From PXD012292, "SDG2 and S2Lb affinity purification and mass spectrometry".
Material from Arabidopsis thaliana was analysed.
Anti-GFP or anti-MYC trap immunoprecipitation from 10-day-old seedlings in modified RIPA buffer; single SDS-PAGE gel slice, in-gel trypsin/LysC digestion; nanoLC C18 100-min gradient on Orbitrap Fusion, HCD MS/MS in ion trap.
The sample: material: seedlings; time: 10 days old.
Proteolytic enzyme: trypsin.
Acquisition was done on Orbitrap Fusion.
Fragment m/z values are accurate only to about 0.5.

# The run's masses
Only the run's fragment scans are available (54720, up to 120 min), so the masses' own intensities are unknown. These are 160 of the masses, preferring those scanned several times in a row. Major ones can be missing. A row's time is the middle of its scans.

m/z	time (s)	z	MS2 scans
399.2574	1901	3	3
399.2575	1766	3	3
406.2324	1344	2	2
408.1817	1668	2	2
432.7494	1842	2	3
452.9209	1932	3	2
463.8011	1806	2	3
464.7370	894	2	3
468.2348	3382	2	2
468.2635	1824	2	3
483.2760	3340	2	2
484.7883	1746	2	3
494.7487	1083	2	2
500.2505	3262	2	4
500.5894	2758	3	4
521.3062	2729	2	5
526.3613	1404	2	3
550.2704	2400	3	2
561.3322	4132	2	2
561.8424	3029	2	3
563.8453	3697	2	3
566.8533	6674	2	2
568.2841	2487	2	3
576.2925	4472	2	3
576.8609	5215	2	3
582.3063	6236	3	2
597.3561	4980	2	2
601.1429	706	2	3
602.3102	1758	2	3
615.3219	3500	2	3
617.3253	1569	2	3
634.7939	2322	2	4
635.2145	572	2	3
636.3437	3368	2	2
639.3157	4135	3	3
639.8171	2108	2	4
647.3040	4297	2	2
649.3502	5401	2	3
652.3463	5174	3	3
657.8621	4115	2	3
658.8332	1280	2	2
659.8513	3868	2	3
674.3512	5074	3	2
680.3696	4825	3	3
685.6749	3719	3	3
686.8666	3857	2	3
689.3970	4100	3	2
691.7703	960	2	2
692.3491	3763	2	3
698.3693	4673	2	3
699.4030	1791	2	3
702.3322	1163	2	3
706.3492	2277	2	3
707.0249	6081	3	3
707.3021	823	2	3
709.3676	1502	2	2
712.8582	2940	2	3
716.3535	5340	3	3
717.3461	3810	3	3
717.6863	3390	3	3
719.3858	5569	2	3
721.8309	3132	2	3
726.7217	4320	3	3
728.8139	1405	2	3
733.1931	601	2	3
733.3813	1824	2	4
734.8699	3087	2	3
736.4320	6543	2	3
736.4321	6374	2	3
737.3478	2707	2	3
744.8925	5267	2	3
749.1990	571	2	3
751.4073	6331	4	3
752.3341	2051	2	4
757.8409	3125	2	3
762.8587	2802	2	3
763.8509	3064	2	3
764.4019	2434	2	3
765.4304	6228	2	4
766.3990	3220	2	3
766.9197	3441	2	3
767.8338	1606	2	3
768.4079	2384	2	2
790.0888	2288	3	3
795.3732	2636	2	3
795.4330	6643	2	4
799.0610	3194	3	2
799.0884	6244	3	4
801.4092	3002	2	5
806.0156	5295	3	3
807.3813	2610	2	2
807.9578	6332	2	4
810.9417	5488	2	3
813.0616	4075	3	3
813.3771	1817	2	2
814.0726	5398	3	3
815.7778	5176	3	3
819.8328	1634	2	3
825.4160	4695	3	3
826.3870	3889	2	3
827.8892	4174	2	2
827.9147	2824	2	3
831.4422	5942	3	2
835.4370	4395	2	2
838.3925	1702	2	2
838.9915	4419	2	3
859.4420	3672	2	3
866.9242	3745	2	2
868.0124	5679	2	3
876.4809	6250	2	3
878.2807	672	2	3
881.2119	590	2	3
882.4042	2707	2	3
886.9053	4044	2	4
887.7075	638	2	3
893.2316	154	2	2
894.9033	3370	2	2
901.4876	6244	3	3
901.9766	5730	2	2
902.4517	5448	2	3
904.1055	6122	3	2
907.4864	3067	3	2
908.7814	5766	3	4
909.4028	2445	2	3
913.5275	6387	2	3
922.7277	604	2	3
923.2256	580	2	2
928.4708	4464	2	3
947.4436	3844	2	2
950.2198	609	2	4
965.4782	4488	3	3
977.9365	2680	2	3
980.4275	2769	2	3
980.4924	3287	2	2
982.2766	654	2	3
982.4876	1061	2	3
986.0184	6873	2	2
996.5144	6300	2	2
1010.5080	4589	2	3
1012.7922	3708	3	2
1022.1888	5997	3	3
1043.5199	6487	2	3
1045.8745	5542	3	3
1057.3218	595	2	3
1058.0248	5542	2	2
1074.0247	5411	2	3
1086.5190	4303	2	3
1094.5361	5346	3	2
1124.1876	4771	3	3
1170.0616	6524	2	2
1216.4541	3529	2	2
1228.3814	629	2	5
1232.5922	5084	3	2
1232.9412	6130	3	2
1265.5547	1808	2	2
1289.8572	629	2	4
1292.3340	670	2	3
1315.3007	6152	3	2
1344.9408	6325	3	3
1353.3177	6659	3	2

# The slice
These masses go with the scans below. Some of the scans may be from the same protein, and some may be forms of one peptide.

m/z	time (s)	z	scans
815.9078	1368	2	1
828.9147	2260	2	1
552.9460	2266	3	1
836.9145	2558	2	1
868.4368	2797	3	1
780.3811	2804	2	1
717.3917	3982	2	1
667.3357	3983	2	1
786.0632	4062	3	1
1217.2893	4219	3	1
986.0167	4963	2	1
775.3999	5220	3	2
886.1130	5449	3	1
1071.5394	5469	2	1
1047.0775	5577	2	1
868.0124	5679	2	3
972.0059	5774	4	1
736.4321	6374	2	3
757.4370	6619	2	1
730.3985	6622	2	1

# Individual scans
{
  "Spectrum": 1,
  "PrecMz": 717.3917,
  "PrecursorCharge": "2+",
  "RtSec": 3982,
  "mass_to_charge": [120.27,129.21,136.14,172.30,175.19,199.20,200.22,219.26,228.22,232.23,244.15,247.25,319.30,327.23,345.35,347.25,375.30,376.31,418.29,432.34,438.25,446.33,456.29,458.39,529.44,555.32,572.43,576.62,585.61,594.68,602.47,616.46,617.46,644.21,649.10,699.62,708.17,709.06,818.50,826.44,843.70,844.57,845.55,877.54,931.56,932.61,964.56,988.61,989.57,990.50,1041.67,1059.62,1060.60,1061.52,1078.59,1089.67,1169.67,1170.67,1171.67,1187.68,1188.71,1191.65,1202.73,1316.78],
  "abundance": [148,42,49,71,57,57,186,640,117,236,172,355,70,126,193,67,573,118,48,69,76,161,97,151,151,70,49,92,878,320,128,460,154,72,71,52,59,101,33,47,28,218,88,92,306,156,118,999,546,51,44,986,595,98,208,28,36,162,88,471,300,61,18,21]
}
Ions assigned: 175.19 (y1 +R), 232.23 (y2 +G), 345.35 (y3 +L), 458.39 (y4 +L), 529.44 (y5 +A), 616.46 (y6 +S), 844.57 (y8 +EV), 931.56 (y9 +S), 988.61 (y10 +G), 1059.62 (y11 +A), 1187.68 (y12 +Q), 594.68 (y12(2+)), 644.21 (y13(2+) +V), 247.25 (b2 +FV), 375.30 (b3 +Q), 446.33 (b4 +A), 818.50 (b8), 1089.67 (b11 +SAL), 1202.73 (b12 +L), 327.23 (y3-H2O), 826.44 (y8-H2O), 1041.67 (y11-H2O), 1169.67 (y12-H2O), 1170.67 (y12-NH3), 572.43 (b6-H2O), 219.26 (a2), 347.25 (a3), 418.29 (a4), 877.54 (a9), 376.31 (b3 M+1), 617.46 (y6 M+1), 845.55 (y8 M+1), 932.61 (y9 M+1), 989.57 (y10 M+1), 1060.60 (y11 M+1), 1171.67 (y12-NH3 M+1), 1188.71 (y12 M+1)
Ranked matches:
  FVQAGSEVSALLGR	0.99
From: ATP synthase subunit beta, chloroplastic (atpB, P19366)

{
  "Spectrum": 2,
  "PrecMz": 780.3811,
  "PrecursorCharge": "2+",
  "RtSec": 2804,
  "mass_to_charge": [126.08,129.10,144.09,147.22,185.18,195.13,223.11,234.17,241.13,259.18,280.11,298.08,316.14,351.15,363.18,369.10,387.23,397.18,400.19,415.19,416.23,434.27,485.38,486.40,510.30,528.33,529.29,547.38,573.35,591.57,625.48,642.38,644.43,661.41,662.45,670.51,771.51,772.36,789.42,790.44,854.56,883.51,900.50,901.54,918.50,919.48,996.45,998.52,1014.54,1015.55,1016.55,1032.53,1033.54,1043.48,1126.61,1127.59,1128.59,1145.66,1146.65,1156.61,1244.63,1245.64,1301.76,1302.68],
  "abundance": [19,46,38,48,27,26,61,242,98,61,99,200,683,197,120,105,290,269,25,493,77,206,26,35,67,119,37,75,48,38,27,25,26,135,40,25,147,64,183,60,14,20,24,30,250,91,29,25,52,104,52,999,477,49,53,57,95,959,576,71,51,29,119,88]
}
Ions assigned: 147.22 (y1 +K), 234.17 (y2 +S), 363.18 (y3 +E), 434.27 (y4 +A), 547.38 (y5 +L), 661.41 (y6 +N), 789.42 (y7 +Q), 918.50 (y8 +E), 1032.53 (y9 +N), 1145.66 (y10 +I), 573.35 (y10(2+)), 1244.63 (y11 +V), 1301.76 (y12 +G), 259.18 (b2 +[+42.0106]-ES), 316.14 (b3 +G), 415.19 (b4 +V), 528.33 (b5 +I), 642.38 (b6 +N), 1126.61 (b10), 129.10 (y1-H2O), 644.43 (y6-NH3), 900.50 (y8-H2O), 901.54 (y8-NH3), 1014.54 (y9-H2O), 1015.55 (y9-NH3), 1127.59 (y10-H2O), 1128.59 (y10-NH3), 241.13 (b2-H2O), 298.08 (b3-H2O), 397.18 (b4-H2O), 510.30 (b5-H2O), 996.45 (b9-NH3), 144.09 (a1), 387.23 (a4), 662.45 (y6 M+1), 790.44 (y7 M+1), 919.48 (y8 M+1), 1016.55 (y9-NH3 M+1), 1033.54 (y9 M+1), 1146.65 (y10 M+1), 1245.64 (y11 M+1), 1302.68 (y12 M+1)
Ranked matches:
  [+42.0106]-ESGVINEQNLAESK	0.45
  [+42.0106]-ESGVINEQNIAESK	0.45
  another sequence or form	0.10
Mass alone cannot separate the I and L versions.
From: ATP synthase subunit beta, chloroplastic (atpB, P19366)

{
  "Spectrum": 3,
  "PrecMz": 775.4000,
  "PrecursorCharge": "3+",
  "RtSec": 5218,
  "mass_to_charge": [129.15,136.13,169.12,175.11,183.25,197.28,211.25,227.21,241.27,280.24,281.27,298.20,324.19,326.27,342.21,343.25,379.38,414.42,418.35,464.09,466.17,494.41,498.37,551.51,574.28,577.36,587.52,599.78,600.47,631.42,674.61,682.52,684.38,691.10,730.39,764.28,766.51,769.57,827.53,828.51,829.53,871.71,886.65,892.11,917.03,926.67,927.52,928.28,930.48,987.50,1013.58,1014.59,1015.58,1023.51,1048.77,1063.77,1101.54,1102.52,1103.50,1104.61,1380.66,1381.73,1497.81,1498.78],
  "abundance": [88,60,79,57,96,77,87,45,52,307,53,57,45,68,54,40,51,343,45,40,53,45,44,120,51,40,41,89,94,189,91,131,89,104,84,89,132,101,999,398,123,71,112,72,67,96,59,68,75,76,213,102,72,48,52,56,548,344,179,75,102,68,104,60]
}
Ions assigned: 175.11 (y1 +R), 574.28 (y6), 631.42 (y7 +G), 730.39 (y8 +V), 827.53 (y9 +P), 414.42 (y9(2+)), 926.67 (y10 +V), 1013.58 (y11 +S), 183.25 (b1 +[+26.0157]-R), 684.38 (b6), 930.48 (b8 +DM), 987.50 (b9 +G), 494.41 (b9(2+)), 1101.54 (b10 +N), 551.51 (b10(2+)), 599.78 (b11(2+) +P), 1497.81 (b14 +LSV), 498.37 (y11-H2O(2+)), 1380.66 (b13-H2O), 691.10 (b13-H2O(2+)), 769.57 (precursor-H2O(3+)), 828.51 (y9 M+1), 927.52 (y10 M+1), 1014.59 (y11 M+1), 1102.52 (b10 M+1), 1381.73 (b13-H2O M+1), 1498.78 (b14 M+1)
Ranked matches:
  [+26.0157]-RGMDVVDMGNPLSVPVGGATLGR	0.45
  another sequence or form	0.55
From: ATP synthase subunit beta, chloroplastic (atpB, P19366), if the peptide is right

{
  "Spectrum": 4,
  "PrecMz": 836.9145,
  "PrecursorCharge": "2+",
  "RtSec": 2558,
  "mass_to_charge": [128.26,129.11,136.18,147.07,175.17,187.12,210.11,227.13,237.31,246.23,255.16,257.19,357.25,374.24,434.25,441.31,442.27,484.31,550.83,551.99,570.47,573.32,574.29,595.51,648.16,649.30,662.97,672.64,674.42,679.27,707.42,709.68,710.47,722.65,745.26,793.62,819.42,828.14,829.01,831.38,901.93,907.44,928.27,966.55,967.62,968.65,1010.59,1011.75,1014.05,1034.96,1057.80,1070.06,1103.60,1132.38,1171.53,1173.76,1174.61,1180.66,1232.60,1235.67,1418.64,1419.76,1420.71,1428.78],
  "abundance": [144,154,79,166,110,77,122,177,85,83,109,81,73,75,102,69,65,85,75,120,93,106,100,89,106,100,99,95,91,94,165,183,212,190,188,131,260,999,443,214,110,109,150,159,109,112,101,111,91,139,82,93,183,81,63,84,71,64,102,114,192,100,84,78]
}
Ions assigned: 147.07 (y1 +K), 246.23 (y2 +V), 374.24 (y3 +Q), 573.32 (y5 +AQ), 674.42 (y6 +T), 966.55 (y8 +YE), 1103.60 (y9 +H), 1232.60 (y10 +E), 1418.64 (y12 +GE), 255.16 (b2 +[+42.0106]-IV), 441.31 (b4 +GE), 570.47 (b5 +E), 707.42 (b6 +H), 550.83 (b9(2+) +YET), 1171.53 (b10 +A), 129.11 (y1-H2O), 357.25 (y3-NH3), 484.31 (y4-H2O), 227.13 (a2), 828.14 (precursor-H2O(2+)), 136.18 (immonium Y), 967.62 (y8 M+1), 1419.76 (y12 M+1)
Ranked matches:
  [+42.0106]-IVGEEHYETAQQVK	0.85
  another sequence or form	0.15
From: ATP synthase subunit beta, chloroplastic (atpB, P19366)

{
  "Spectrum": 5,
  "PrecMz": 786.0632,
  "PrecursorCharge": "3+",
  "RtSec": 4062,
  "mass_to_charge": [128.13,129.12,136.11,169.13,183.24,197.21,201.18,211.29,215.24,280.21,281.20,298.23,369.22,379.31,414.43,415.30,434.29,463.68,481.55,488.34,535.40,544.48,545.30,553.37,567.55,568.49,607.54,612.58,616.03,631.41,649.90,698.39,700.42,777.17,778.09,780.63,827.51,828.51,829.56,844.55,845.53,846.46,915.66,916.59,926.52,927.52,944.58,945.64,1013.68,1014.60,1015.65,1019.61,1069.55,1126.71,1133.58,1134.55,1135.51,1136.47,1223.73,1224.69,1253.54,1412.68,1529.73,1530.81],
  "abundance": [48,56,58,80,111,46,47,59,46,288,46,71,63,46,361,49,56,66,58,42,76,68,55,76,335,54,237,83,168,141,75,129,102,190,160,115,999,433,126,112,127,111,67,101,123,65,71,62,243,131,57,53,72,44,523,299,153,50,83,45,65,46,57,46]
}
Ions assigned: 631.41 (y7), 827.51 (y9 +PV), 414.43 (y9(2+)), 926.52 (y10 +V), 1013.68 (y11 +S), 1126.71 (y12 +L), 1223.73 (y13 +P), 612.58 (y13(2+)), 700.42 (b6), 1019.61 (b9 +DM[+15.9949]G), 1133.58 (b10 +N), 567.55 (b10(2+)), 616.03 (b11(2+) +P), 1529.73 (b14 +LSV), 369.22 (b3-H2O), 1412.68 (b13-H2O), 828.51 (y9 M+1), 927.52 (y10 M+1), 1014.60 (y11 M+1), 1134.55 (b10 M+1), 1224.69 (y13 M+1), 1530.81 (b14 M+1)
Ranked matches:
  [+42.0106]-RGMDVVDM[+15.9949]GNPLSVPVGGATLGR	0.35
  another sequence or form	0.65
From: ATP synthase subunit beta, chloroplastic (atpB, P19366), if the peptide is right

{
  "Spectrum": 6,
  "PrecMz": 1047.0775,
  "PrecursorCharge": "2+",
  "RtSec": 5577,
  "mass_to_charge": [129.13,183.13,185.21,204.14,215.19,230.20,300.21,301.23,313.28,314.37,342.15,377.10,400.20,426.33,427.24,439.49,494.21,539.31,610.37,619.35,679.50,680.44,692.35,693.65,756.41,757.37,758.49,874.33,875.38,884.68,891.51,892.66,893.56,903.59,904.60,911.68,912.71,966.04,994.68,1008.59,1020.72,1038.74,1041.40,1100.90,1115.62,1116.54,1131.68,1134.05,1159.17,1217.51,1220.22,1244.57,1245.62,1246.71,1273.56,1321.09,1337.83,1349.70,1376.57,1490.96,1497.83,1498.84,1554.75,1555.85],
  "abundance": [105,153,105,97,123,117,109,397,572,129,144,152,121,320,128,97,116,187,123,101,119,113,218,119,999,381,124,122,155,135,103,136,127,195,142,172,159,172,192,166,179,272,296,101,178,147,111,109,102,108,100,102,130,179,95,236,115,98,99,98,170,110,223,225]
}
Ions assigned: 230.20 (y2 +PN), 377.10 (y3 +M[+15.9949]), 756.41 (y7), 903.59 (y8 +F), 1497.83 (y14), 1554.75 (y15 +G), 185.21 (b2 +IA), 313.28 (b3 +Q), 426.33 (b4 +I), 539.31 (b5 +I), 693.65 (b7 +GP), 1020.72 (b10 +VLD), 1337.83 (b13 +VAF), 427.24 (b4 M+1), 757.37 (y7 M+1), 904.60 (y8 M+1), 1498.84 (y14 M+1), 1555.85 (y15 M+1)
Ranked matches:
  IAQIIGPVLDVAFPPGKM[+15.9949]PN	0.90
  IAQIIGPVLDVAFPP[+15.9949]GKMPN	0.05
The peaks do not settle the modification site.
From: ATP synthase subunit beta, chloroplastic (atpB, P19366)

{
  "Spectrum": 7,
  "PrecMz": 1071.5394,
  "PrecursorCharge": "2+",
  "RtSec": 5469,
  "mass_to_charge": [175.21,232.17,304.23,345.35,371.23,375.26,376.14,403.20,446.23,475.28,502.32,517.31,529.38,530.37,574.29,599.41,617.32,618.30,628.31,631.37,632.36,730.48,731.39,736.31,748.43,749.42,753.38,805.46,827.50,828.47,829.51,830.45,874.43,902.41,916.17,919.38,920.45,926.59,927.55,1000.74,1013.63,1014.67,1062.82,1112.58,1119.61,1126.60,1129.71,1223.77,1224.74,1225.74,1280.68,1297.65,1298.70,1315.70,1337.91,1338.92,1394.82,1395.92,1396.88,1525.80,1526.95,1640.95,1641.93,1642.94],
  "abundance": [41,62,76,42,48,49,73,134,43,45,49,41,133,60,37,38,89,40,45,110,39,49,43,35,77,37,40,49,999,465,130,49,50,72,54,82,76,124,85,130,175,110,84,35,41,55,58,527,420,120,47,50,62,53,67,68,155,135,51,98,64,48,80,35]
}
Ions assigned: 175.21 (y1 +R), 232.17 (y2 +G), 345.35 (y3 +L), 446.23 (y4 +T), 517.31 (y5 +A), 574.29 (y6 +G), 631.37 (y7 +G), 730.48 (y8 +V), 827.50 (y9 +P), 926.59 (y10 +V), 1013.63 (y11 +S), 1126.60 (y12 +L), 1223.77 (y13 +P), 1337.91 (y14 +N), 1394.82 (y15 +G), 1525.80 (y16 +M), 1640.95 (y17 +D), 304.23 (b3 +GMD), 403.20 (b4 +V), 502.32 (b5 +V), 617.32 (b6 +D), 748.43 (b7 +M), 805.46 (b8 +G), 919.38 (b9 +N), 1315.70 (b13), 599.41 (b6-H2O), 902.41 (b9-NH3), 1112.58 (b11-NH3), 1297.65 (b13-H2O), 1298.70 (b13-NH3), 375.26 (a4), 1062.82 (precursor-H2O(2+)), 618.30 (b6 M+1), 632.36 (y7 M+1), 749.42 (b7 M+1), 828.47 (y9 M+1), 927.55 (y10 M+1), 1014.67 (y11 M+1), 1224.74 (y13 M+1), 1338.92 (y14 M+1), 1395.92 (y15 M+1), 1526.95 (y16 M+1)
Ranked matches:
  GMDVVDMGNPLSVPVGGATLGR	0.99
From: ATP synthase subunit beta, chloroplastic (atpB, P19366)

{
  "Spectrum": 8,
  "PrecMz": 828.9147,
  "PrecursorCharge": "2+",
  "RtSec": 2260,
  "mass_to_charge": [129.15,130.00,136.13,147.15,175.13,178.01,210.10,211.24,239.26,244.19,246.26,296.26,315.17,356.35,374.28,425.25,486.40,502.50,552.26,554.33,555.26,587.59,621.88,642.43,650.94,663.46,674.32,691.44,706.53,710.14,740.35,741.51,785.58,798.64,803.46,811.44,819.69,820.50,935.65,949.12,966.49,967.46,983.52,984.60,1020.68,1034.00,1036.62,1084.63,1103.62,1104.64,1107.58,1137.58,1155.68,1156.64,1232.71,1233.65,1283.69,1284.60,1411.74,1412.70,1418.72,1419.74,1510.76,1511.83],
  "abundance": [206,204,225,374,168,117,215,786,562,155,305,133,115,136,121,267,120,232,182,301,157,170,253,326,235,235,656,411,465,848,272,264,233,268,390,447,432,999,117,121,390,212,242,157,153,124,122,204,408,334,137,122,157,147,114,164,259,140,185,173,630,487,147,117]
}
Against scan 4, the neutral mass is about 16.00 Da lighter. Shared peaks include that scan's y1, y2, y3, y6, y8, y9, y10 and y12. Shifted by that mass: that scan's b2 to 239.26, b4 to 425.25, b5 to 554.33, b6 to 691.44, b10 to 1155.68.
Ions assigned: 147.15 (y1 +K), 246.26 (y2 +V), 374.28 (y3 +Q), 502.50 (y4 +Q), 674.32 (y6 +TA), 803.46 (y7 +E), 966.49 (y8 +Y), 1103.62 (y9 +H), 552.26 (y9(2+)), 1232.71 (y10 +E), 1418.72 (y12 +GE), 710.14 (y12(2+)), 239.26 (b2 +[+26.0157]-IV), 296.26 (b3 +G), 425.25 (b4 +E), 554.33 (b5 +E), 691.44 (b6 +H), 983.52 (b8 +YE), 1084.63 (b9 +T), 1155.68 (b10 +A), 1283.69 (b11 +Q), 642.43 (b11(2+)), 1411.74 (b12 +Q), 706.53 (b12(2+)), 1510.76 (b13 +V), 129.15 (y1-H2O), 356.35 (y3-H2O), 1137.58 (b10-H2O), 211.24 (a2), 663.46 (a6), 819.69 (precursor-H2O(2+)), 136.13 (immonium Y), 967.46 (y8 M+1), 984.60 (b8 M+1), 1104.64 (y9 M+1), 1284.60 (b11 M+1), 1412.70 (b12 M+1), 1419.74 (y12 M+1), 1511.83 (b13 M+1)
Ranked matches:
  [+26.0157]-IVGEEHYETAQQVK	0.75
  another sequence or form	0.25
From: ATP synthase subunit beta, chloroplastic (atpB, P19366), if the peptide is right

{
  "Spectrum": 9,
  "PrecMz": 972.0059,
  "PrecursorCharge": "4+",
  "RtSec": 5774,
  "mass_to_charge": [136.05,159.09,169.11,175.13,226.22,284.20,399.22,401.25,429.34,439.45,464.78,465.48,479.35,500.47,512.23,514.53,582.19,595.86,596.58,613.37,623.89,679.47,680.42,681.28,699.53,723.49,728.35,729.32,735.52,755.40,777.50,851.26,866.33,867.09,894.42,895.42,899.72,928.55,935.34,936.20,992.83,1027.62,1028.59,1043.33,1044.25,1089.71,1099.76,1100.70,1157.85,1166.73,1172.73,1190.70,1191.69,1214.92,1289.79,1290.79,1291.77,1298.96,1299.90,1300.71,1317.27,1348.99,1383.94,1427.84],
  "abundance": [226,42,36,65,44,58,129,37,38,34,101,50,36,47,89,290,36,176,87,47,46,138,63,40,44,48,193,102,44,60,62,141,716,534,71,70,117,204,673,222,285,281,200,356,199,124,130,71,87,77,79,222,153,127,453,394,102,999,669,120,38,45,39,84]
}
Ions assigned: 175.13 (y1 +R), 851.26 (y16(2+)), 935.34 (y18(2+) +PA), 623.89 (y18(3+)), 992.83 (y19(2+) +D), 1043.33 (y20(2+) +T), 1099.76 (y21(2+) +L), 1214.92 (y23(2+) +DD), 1298.96 (y25(2+) +PA), 866.33 (y25(3+)), 429.34 (b8(2+)), 928.55 (b9 +A), 464.78 (b9(2+)), 1027.62 (b10 +V), 514.53 (b10(2+)), 1190.70 (b11 +Y), 595.86 (b11(2+)), 1289.79 (b12 +V), 1166.73 (y11-NH3), 512.23 (b5-NH3), 1172.73 (b11-H2O), 136.05 (immonium Y), 1028.59 (b10 M+1), 1191.69 (b11 M+1), 1290.79 (b12 M+1)
Ranked matches:
  [+42.0106]-KGSITSIQAVYVPADDLTDPAPATTFAHLDATTVLSR	0.25
  another sequence or form	0.75
From: ATP synthase subunit beta, chloroplastic (atpB, P19366), if the peptide is right

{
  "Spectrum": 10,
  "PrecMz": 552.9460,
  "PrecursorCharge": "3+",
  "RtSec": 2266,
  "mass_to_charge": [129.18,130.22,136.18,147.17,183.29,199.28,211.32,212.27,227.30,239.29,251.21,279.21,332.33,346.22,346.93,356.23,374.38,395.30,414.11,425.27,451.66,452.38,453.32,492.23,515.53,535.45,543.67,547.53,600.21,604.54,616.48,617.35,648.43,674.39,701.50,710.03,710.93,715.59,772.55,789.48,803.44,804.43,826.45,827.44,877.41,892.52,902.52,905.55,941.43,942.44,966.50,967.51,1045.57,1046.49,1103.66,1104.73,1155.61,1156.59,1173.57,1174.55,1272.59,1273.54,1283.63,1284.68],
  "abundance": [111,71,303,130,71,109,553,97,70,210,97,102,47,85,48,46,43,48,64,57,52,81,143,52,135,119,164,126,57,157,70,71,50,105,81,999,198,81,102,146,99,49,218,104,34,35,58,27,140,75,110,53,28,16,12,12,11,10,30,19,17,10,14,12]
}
Compared with scan 4, the neutral mass is about 16.00 Da lighter. Recurring here: scan 4's y1, y3, y6, y8 and y9. Moved by the same mass: scan 4's b2 to 239.29, b4 to 425.27, b10 to 1155.61.
Ions assigned: 147.17 (y1 +K), 374.38 (y3 +QV), 674.39 (y6 +TAQ), 803.44 (y7 +E), 966.50 (y8 +Y), 1103.66 (y9 +H), 710.03 (y12(2+) +GEE), 239.29 (b2 +[+26.0157]-IV), 425.27 (b4 +GE), 346.22 (b6(2+) +EH), 492.23 (b8(2+) +YE), 1155.61 (b10 +TA), 1283.63 (b11 +Q), 129.18 (y1-H2O), 356.23 (y3-H2O), 279.21 (b3-NH3), 211.32 (a2), 826.45 (a7), 136.18 (immonium Y), 804.43 (y7 M+1), 967.51 (y8 M+1), 1156.59 (b10 M+1), 1284.68 (b11 M+1)
Ranked matches:
  [+26.0157]-IVGEEHYETAQQVK	0.75
  another sequence or form	0.25
From: ATP synthase subunit beta, chloroplastic (atpB, P19366), if the peptide is right

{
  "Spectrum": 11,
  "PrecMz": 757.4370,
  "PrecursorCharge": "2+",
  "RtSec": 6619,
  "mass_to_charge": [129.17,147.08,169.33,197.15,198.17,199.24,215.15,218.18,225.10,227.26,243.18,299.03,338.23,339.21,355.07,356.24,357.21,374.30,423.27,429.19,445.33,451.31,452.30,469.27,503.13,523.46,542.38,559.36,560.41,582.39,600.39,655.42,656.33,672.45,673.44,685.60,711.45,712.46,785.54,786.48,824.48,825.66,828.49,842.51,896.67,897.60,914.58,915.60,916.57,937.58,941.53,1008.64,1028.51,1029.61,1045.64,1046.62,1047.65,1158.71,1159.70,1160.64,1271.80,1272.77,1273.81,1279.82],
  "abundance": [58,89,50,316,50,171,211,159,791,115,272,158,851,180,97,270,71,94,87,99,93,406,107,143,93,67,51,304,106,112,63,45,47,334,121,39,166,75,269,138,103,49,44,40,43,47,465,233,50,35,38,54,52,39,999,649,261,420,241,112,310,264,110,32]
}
Ions assigned: none
Ranked matches: unknown

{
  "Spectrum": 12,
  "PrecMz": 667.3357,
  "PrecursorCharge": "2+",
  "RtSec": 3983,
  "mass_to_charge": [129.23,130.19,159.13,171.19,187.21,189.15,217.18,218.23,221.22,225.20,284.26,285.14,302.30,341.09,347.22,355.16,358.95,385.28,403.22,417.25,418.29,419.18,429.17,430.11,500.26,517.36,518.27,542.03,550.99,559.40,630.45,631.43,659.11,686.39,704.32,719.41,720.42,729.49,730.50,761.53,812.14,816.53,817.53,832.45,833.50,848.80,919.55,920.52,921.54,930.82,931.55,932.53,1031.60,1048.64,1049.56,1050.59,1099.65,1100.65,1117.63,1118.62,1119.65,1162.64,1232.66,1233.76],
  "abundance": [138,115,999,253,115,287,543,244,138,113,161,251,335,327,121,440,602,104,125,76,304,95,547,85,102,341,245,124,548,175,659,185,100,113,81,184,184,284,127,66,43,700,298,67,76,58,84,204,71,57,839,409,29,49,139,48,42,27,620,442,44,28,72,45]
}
Ions assigned: 218.23 (y2 +AK), 347.22 (y3 +E), 418.29 (y4 +A), 517.36 (y5 +V), 630.45 (y6 +I), 729.49 (y7 +V), 816.53 (y8 +S), 931.55 (y9 +D), 1117.63 (y10 +W), 559.40 (y10(2+)), 1232.66 (y11 +D), 217.18 (b2 +TD), 403.22 (b3 +W), 518.27 (b4 +D), 704.32 (b6 +SV), 129.23 (y1-H2O), 1099.65 (y10-H2O), 385.28 (b3-H2O), 500.26 (b4-H2O), 686.39 (b6-H2O), 189.15 (a2), 159.13 (immonium W), 419.18 (y4 M+1), 631.43 (y6 M+1), 730.50 (y7 M+1), 817.53 (y8 M+1), 932.53 (y9 M+1), 1118.62 (y10 M+1), 1233.76 (y11 M+1)
Ranked matches:
  TDWDSVIVAEAK	0.99
From: Light-harvesting complex-like protein 3 isotype 1, chloroplastic (LIL3.1, Q9SYX1)

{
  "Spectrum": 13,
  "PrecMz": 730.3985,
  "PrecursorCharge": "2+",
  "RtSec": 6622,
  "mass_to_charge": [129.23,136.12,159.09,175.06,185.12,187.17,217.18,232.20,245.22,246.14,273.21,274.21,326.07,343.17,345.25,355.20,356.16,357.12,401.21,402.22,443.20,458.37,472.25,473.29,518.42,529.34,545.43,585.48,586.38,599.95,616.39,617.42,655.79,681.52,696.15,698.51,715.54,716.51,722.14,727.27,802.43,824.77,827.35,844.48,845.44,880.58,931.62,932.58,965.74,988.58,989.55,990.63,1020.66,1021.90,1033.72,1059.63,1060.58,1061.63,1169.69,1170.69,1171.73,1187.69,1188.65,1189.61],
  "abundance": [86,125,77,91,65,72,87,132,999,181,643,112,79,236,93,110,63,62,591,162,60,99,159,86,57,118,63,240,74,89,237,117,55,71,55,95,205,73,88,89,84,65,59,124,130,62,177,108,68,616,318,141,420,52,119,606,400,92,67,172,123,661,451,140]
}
Against scan 1, this peptide measures about 26.01 Da heavier. Recurring here: scan 1's y1, y2, y3, y4, y9, y10, y11 and y12. Shifted by that mass: scan 1's b2 to 273.21, b3 to 401.21, b4 to 472.25.
Ions assigned: 175.06 (y1 +R), 232.20 (y2 +G), 345.25 (y3 +L), 458.37 (y4 +L), 715.54 (y7 +VSA), 931.62 (y9 +SE), 988.58 (y10 +G), 1059.63 (y11 +A), 1187.69 (y12 +Q), 273.21 (b2 +[+26.0157]-FV), 401.21 (b3 +Q), 472.25 (b4 +A), 698.51 (y7-NH3), 1169.69 (y12-H2O), 1170.69 (y12-NH3), 585.48 (y12-H2O(2+)), 827.35 (b8-NH3), 245.22 (a2), 529.34 (b5 or y5), 616.39 (b6 or y6), 844.48 (b8 or y8), 402.22 (b3 M+1), 716.51 (y7 M+1), 932.58 (y9 M+1), 989.55 (y10 M+1), 1060.58 (y11 M+1), 1171.73 (y12-NH3 M+1), 1188.65 (y12 M+1)
Ranked matches:
  [+26.0157]-FVQAGSEVSALLGR	0.85
  another sequence or form	0.15
From: ATP synthase subunit beta, chloroplastic (atpB, P19366)

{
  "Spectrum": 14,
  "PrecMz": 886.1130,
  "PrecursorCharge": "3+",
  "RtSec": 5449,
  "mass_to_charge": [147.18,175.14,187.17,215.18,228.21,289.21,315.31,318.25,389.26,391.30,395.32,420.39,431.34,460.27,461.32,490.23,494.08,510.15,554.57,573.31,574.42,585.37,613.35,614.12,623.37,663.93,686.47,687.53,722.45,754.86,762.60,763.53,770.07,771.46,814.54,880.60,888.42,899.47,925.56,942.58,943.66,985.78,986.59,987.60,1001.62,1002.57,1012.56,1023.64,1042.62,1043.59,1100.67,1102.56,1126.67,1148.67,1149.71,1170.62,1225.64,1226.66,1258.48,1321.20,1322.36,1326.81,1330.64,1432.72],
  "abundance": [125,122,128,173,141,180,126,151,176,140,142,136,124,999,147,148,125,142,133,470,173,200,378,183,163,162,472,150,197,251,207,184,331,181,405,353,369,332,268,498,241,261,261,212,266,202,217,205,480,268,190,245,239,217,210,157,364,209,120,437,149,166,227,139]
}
Ions assigned: none
Ranked matches: none found

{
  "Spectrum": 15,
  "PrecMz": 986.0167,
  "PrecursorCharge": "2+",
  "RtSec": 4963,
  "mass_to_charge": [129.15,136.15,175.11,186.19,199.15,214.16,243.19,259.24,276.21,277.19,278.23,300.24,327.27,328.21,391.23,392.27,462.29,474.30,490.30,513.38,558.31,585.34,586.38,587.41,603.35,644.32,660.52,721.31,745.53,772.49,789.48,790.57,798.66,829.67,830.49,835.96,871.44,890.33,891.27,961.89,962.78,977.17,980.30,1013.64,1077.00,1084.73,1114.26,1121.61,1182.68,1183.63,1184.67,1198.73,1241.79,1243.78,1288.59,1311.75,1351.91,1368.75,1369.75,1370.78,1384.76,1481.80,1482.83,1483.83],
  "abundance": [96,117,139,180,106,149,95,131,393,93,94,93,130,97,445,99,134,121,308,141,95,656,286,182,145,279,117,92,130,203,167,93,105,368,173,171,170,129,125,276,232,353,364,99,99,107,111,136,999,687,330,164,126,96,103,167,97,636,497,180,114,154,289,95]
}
Ions assigned: none
Ranked matches: no reliable match

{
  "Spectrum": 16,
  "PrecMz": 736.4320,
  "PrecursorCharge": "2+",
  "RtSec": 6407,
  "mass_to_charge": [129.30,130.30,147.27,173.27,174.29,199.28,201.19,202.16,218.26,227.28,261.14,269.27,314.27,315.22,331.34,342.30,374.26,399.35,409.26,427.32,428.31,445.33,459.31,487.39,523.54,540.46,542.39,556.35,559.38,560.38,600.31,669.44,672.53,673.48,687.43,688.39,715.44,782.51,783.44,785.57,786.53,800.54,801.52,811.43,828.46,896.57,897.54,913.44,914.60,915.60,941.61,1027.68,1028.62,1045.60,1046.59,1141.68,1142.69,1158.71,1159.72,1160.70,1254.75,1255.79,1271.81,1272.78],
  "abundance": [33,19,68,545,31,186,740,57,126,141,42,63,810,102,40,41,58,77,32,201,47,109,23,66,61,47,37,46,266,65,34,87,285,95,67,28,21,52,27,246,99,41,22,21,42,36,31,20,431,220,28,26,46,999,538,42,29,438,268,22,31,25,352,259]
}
Ions assigned: 147.27 (y1 +K), 218.26 (y2 +A), 331.34 (y3 +I), 445.33 (y4 +N), 559.38 (y5 +N), 672.53 (y6 +I), 785.57 (y7 +L), 914.60 (y8 +E), 1045.60 (y9 +M), 523.54 (y9(2+)), 1158.71 (y10 +I), 1271.81 (y11 +L), 201.19 (b2 +TV), 314.27 (b3 +L), 427.32 (b4 +I), 687.43 (b6 +ME), 800.54 (b7 +L), 542.39 (y5-NH3), 1028.62 (y9-NH3), 409.26 (b4-H2O), 540.46 (b5-H2O), 669.44 (b6-H2O), 782.51 (b7-H2O), 173.27 (a2), 399.35 (a4), 560.38 (y5 M+1), 673.48 (y6 M+1), 688.39 (b6 M+1), 783.44 (b7-H2O M+1), 786.53 (y7 M+1), 801.52 (b7 M+1), 915.60 (y8 M+1), 1046.59 (y9 M+1), 1159.72 (y10 M+1), 1272.78 (y11 M+1)
Ranked matches:
  TVLIMELINNIAK	0.99
From: ATP synthase subunit beta, chloroplastic (atpB, P19366)

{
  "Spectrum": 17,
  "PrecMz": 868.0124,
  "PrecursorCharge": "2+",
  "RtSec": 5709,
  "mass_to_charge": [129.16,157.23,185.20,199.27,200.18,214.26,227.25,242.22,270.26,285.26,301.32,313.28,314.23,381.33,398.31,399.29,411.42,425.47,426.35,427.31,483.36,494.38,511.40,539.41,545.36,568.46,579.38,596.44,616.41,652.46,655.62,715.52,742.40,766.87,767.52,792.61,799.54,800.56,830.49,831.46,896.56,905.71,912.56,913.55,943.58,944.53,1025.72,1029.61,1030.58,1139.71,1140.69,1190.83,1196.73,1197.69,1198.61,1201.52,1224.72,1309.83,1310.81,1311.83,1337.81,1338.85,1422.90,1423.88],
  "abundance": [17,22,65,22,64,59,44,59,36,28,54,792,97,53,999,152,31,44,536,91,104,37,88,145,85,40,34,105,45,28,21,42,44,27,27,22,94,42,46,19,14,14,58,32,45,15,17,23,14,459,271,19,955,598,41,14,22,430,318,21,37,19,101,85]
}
Against scan 6, the neutral mass is about 358.13 Da lighter. Shared peaks include that scan's b2, b3, b4, b5 and b13. Shifted by that mass: that scan's y7 to 398.31 (y4 here), y8 to 545.36 (y5 here), y14 to 1139.71 (y11 here), y15 to 1196.73 (y12 here).
Ions assigned: 301.32 (y3 +PGK), 398.31 (y4 +P), 545.36 (y5 +F), 616.41 (y6 +A), 715.52 (y7 +V), 830.49 (y8 +D), 943.58 (y9 +L), 1139.71 (y11 +PV), 1196.73 (y12 +G), 1309.83 (y13 +I), 655.62 (y13(2+)), 1422.90 (y14 +I), 185.20 (b2 +IA), 313.28 (b3 +Q), 426.35 (b4 +I), 539.41 (b5 +I), 596.44 (b6 +G), 792.61 (b8 +PV), 905.71 (b9 +L), 1190.83 (b12 +DVA), 1337.81 (b13 +F), 129.16 (y1-H2O), 381.33 (y4-NH3), 579.38 (b6-NH3), 157.23 (a2), 285.26 (a3), 511.40 (a5), 568.46 (a6), 399.29 (y4 M+1), 427.31 (b4 M+1), 831.46 (y8 M+1), 944.53 (y9 M+1), 1140.69 (y11 M+1), 1197.69 (y12 M+1), 1310.81 (y13 M+1), 1338.85 (b13 M+1), 1423.88 (y14 M+1)
Ranked matches:
  IAQIIGPVLDVAFPPGK	0.99
From: ATP synthase subunit beta, chloroplastic (atpB, P19366)

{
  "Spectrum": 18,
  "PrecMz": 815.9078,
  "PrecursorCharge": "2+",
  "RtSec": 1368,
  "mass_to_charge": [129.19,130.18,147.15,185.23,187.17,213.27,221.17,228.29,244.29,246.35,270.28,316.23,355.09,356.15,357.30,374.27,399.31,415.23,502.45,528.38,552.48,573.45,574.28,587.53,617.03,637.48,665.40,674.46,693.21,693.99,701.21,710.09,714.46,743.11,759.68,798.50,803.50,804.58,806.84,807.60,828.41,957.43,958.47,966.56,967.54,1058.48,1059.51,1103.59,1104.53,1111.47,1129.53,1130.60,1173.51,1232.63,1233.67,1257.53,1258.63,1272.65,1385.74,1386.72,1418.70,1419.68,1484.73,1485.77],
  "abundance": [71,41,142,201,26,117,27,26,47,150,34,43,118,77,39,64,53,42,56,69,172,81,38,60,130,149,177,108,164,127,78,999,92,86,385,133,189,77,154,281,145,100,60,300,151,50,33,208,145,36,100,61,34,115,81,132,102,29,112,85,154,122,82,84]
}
Compared with scan 4, this peptide measures about 42.01 Da lighter. Shared peaks include that scan's y2, y3, y5, y6, y8, y9, y10 and y12. Shifted by that mass: that scan's b2 to 213.27, b4 to 399.31, b5 to 528.38, b6 to 665.40, b10 to 1129.53.
Ions assigned: 147.15 (y1 +K), 246.35 (y2 +V), 374.27 (y3 +Q), 502.45 (y4 +Q), 573.45 (y5 +A), 674.46 (y6 +T), 803.50 (y7 +E), 966.56 (y8 +Y), 1103.59 (y9 +H), 552.48 (y9(2+)), 1232.63 (y10 +E), 617.03 (y10(2+)), 1418.70 (y12 +GE), 710.09 (y12(2+)), 759.68 (y13(2+) +V), 213.27 (b2 +IV), 270.28 (b3 +G), 399.31 (b4 +E), 528.38 (b5 +E), 665.40 (b6 +H), 828.41 (b7 +Y), 957.43 (b8 +E), 1058.48 (b9 +T), 1129.53 (b10 +A), 1257.53 (b11 +Q), 1385.74 (b12 +Q), 1484.73 (b13 +V), 743.11 (b13(2+)), 129.19 (y1-H2O), 228.29 (y2-H2O), 1111.47 (b10-H2O), 185.23 (a2), 637.48 (a6), 806.84 (precursor-H2O(2+)), 574.28 (y5 M+1), 804.58 (y7 M+1), 958.47 (b8 M+1), 967.54 (y8 M+1), 1059.51 (b9 M+1), 1104.53 (y9 M+1), 1130.60 (b10 M+1), 1233.67 (y10 M+1), 1258.63 (b11 M+1), 1386.72 (b12 M+1), 1419.68 (y12 M+1), 1485.77 (b13 M+1)
Ranked matches:
  IVGEEHYETAQQVK	0.99
From: ATP synthase subunit beta, chloroplastic (atpB, P19366)

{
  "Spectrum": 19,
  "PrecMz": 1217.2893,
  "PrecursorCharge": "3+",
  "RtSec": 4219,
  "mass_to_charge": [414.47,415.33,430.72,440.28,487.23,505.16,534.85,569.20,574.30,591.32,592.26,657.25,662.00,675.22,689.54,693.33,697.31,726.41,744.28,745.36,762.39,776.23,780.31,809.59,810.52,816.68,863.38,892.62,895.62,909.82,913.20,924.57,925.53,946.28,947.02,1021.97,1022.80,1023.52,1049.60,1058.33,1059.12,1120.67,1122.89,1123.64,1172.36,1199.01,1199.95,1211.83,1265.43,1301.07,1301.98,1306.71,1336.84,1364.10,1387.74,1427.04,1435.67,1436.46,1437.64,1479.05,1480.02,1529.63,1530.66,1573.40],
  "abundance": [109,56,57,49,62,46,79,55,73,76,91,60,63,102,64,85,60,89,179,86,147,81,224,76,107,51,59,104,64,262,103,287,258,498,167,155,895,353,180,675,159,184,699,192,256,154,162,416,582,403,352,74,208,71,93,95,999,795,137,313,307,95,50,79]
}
Ions assigned: 924.57 (y9), 591.32 (y11(2+) +KE), 909.82 (y17(2+)), 1022.80 (y19(2+) +PE), 1058.33 (y20(2+) +A), 1122.89 (y21(2+) +E), 1172.36 (y22(2+) +V), 1265.43 (y24(2+) +VS), 1301.07 (y25(2+) +A), 1435.67 (y28(2+) +PTA), 1479.05 (y29(2+) +S), 1529.63 (y30(2+) +T), 505.16 (b6), 592.26 (b7 +S), 693.33 (b8 +T), 780.31 (b9 +S), 1049.60 (b12 +PTA), 1120.67 (b13 +A), 1306.71 (b15 +VS), 809.59 (y8-H2O), 810.52 (y8-NH3), 487.23 (b6-H2O), 574.30 (b7-H2O), 675.22 (b8-H2O), 762.39 (b9-H2O), 1387.74 (b16-H2O), 414.47 (y4 or y8(2+))
Ranked matches:
  ASSDSGSTSPTAAVSVEAPEPVEVIVKEPPQSTPAVK via the M+1 peak	0.80
  ASSDSGSTSPTAAVSVEAPEPVEVIVKEPPQ[+0.9840]STPAVK	0.05
  another sequence or form	0.15
Deamidation and a 13C precursor both add about 1 Da.
From: Light-harvesting complex-like protein 3 isotype 1, chloroplastic (LIL3.1, Q9SYX1)

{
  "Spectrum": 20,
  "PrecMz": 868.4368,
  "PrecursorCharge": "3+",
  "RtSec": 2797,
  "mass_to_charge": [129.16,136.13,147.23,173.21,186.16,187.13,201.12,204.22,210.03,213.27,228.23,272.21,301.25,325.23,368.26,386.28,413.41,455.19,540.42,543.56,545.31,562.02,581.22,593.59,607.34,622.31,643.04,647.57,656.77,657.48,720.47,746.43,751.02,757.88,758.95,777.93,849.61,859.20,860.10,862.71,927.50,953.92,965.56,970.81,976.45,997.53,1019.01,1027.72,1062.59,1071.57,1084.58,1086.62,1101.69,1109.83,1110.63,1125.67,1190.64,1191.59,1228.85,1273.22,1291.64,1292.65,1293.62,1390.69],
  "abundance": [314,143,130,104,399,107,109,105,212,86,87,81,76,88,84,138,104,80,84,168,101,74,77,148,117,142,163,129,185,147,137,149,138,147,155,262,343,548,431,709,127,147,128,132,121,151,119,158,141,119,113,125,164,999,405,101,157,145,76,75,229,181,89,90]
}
Ions assigned: 147.23 (y1 +K), 622.31 (y4 +C[+57.0215]WE), 849.61 (y6 +QV), 1062.59 (y8 +NV), 1190.64 (y10 +GA), 1291.64 (y11 +T), 1390.69 (y12 +V), 1109.83 (y19(2+)), 201.12 (b2 +AE), 386.28 (b4 +GK), 607.34 (b11(2+)), 656.77 (b12(2+) +V), 1071.57 (b20(2+)), 129.16 (y1-H2O), 368.26 (b4-H2O), 173.21 (a2), 862.71 (precursor-H2O(3+)), 136.13 (immonium Y), 1191.59 (y10 M+1), 1292.65 (y11 M+1)
Ranked matches:
  AEGKPYDKPNIVTGANVQVC[+57.0215]WEK	0.90
From: Glutamate decarboxylase 2 (GAD2, Q42472)

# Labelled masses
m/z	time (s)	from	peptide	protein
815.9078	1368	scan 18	IVGEEHYETAQQVK	atpB
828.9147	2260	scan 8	[+26.0157]-IVGEEHYETAQQVK (uncertain)	atpB, if the peptide is right
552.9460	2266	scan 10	[+26.0157]-IVGEEHYETAQQVK (uncertain)	atpB, if the peptide is right
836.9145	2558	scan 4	[+42.0106]-IVGEEHYETAQQVK	atpB
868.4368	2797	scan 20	AEGKPYDKPNIVTGANVQVC[+57.0215]WEK	GAD2
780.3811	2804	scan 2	[+42.0106]-ESGVINEQNLAESK (I or L uncertain)	atpB
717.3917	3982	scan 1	FVQAGSEVSALLGR	atpB
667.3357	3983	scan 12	TDWDSVIVAEAK	LIL3.1
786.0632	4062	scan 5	[+42.0106]-RGMDVVDM[+15.9949]GNPLSVPVGGATLGR (only a guess)	atpB, if the peptide is right
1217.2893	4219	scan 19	ASSDSGSTSPTAAVSVEAPEPVEVIVKEPPQSTPAVK via the M+1 peak (uncertain)	LIL3.1
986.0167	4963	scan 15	unknown	-
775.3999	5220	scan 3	[+26.0157]-RGMDVVDMGNPLSVPVGGATLGR (only a guess)	atpB, if the peptide is right
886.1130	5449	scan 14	unknown	-
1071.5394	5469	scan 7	GMDVVDMGNPLSVPVGGATLGR	atpB
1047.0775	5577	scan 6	IAQIIGPVLDVAFPPGKM[+15.9949]PN (site uncertain)	atpB
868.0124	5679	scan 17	IAQIIGPVLDVAFPPGK	atpB
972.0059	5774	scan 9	[+42.0106]-KGSITSIQAVYVPADDLTDPAPATTFAHLDATTVLSR (only a guess)	atpB, if the peptide is right
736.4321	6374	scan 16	TVLIMELINNIAK	atpB
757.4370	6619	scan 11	unknown	-
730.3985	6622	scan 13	[+26.0157]-FVQAGSEVSALLGR	atpB

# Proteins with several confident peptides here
- Scans 1, 2, 4, 6, 7, 13, 16, 17 and 18: 7 peptides of ATP synthase subunit beta, chloroplastic (atpB, P19366). These scans cover residues 23-42, 88-109, 179-191, 218-231, 278-291 and 379-392 of its 498 residues. Scans 3, 5, 8, 9 and 10 may belong here too.
- Scans 12 and 19: 2 peptides of Light-harvesting complex-like protein 3 isotype 1, chloroplastic (LIL3.1, Q9SYX1). These scans cover residues 40-76 and 123-134 of its 262 residues.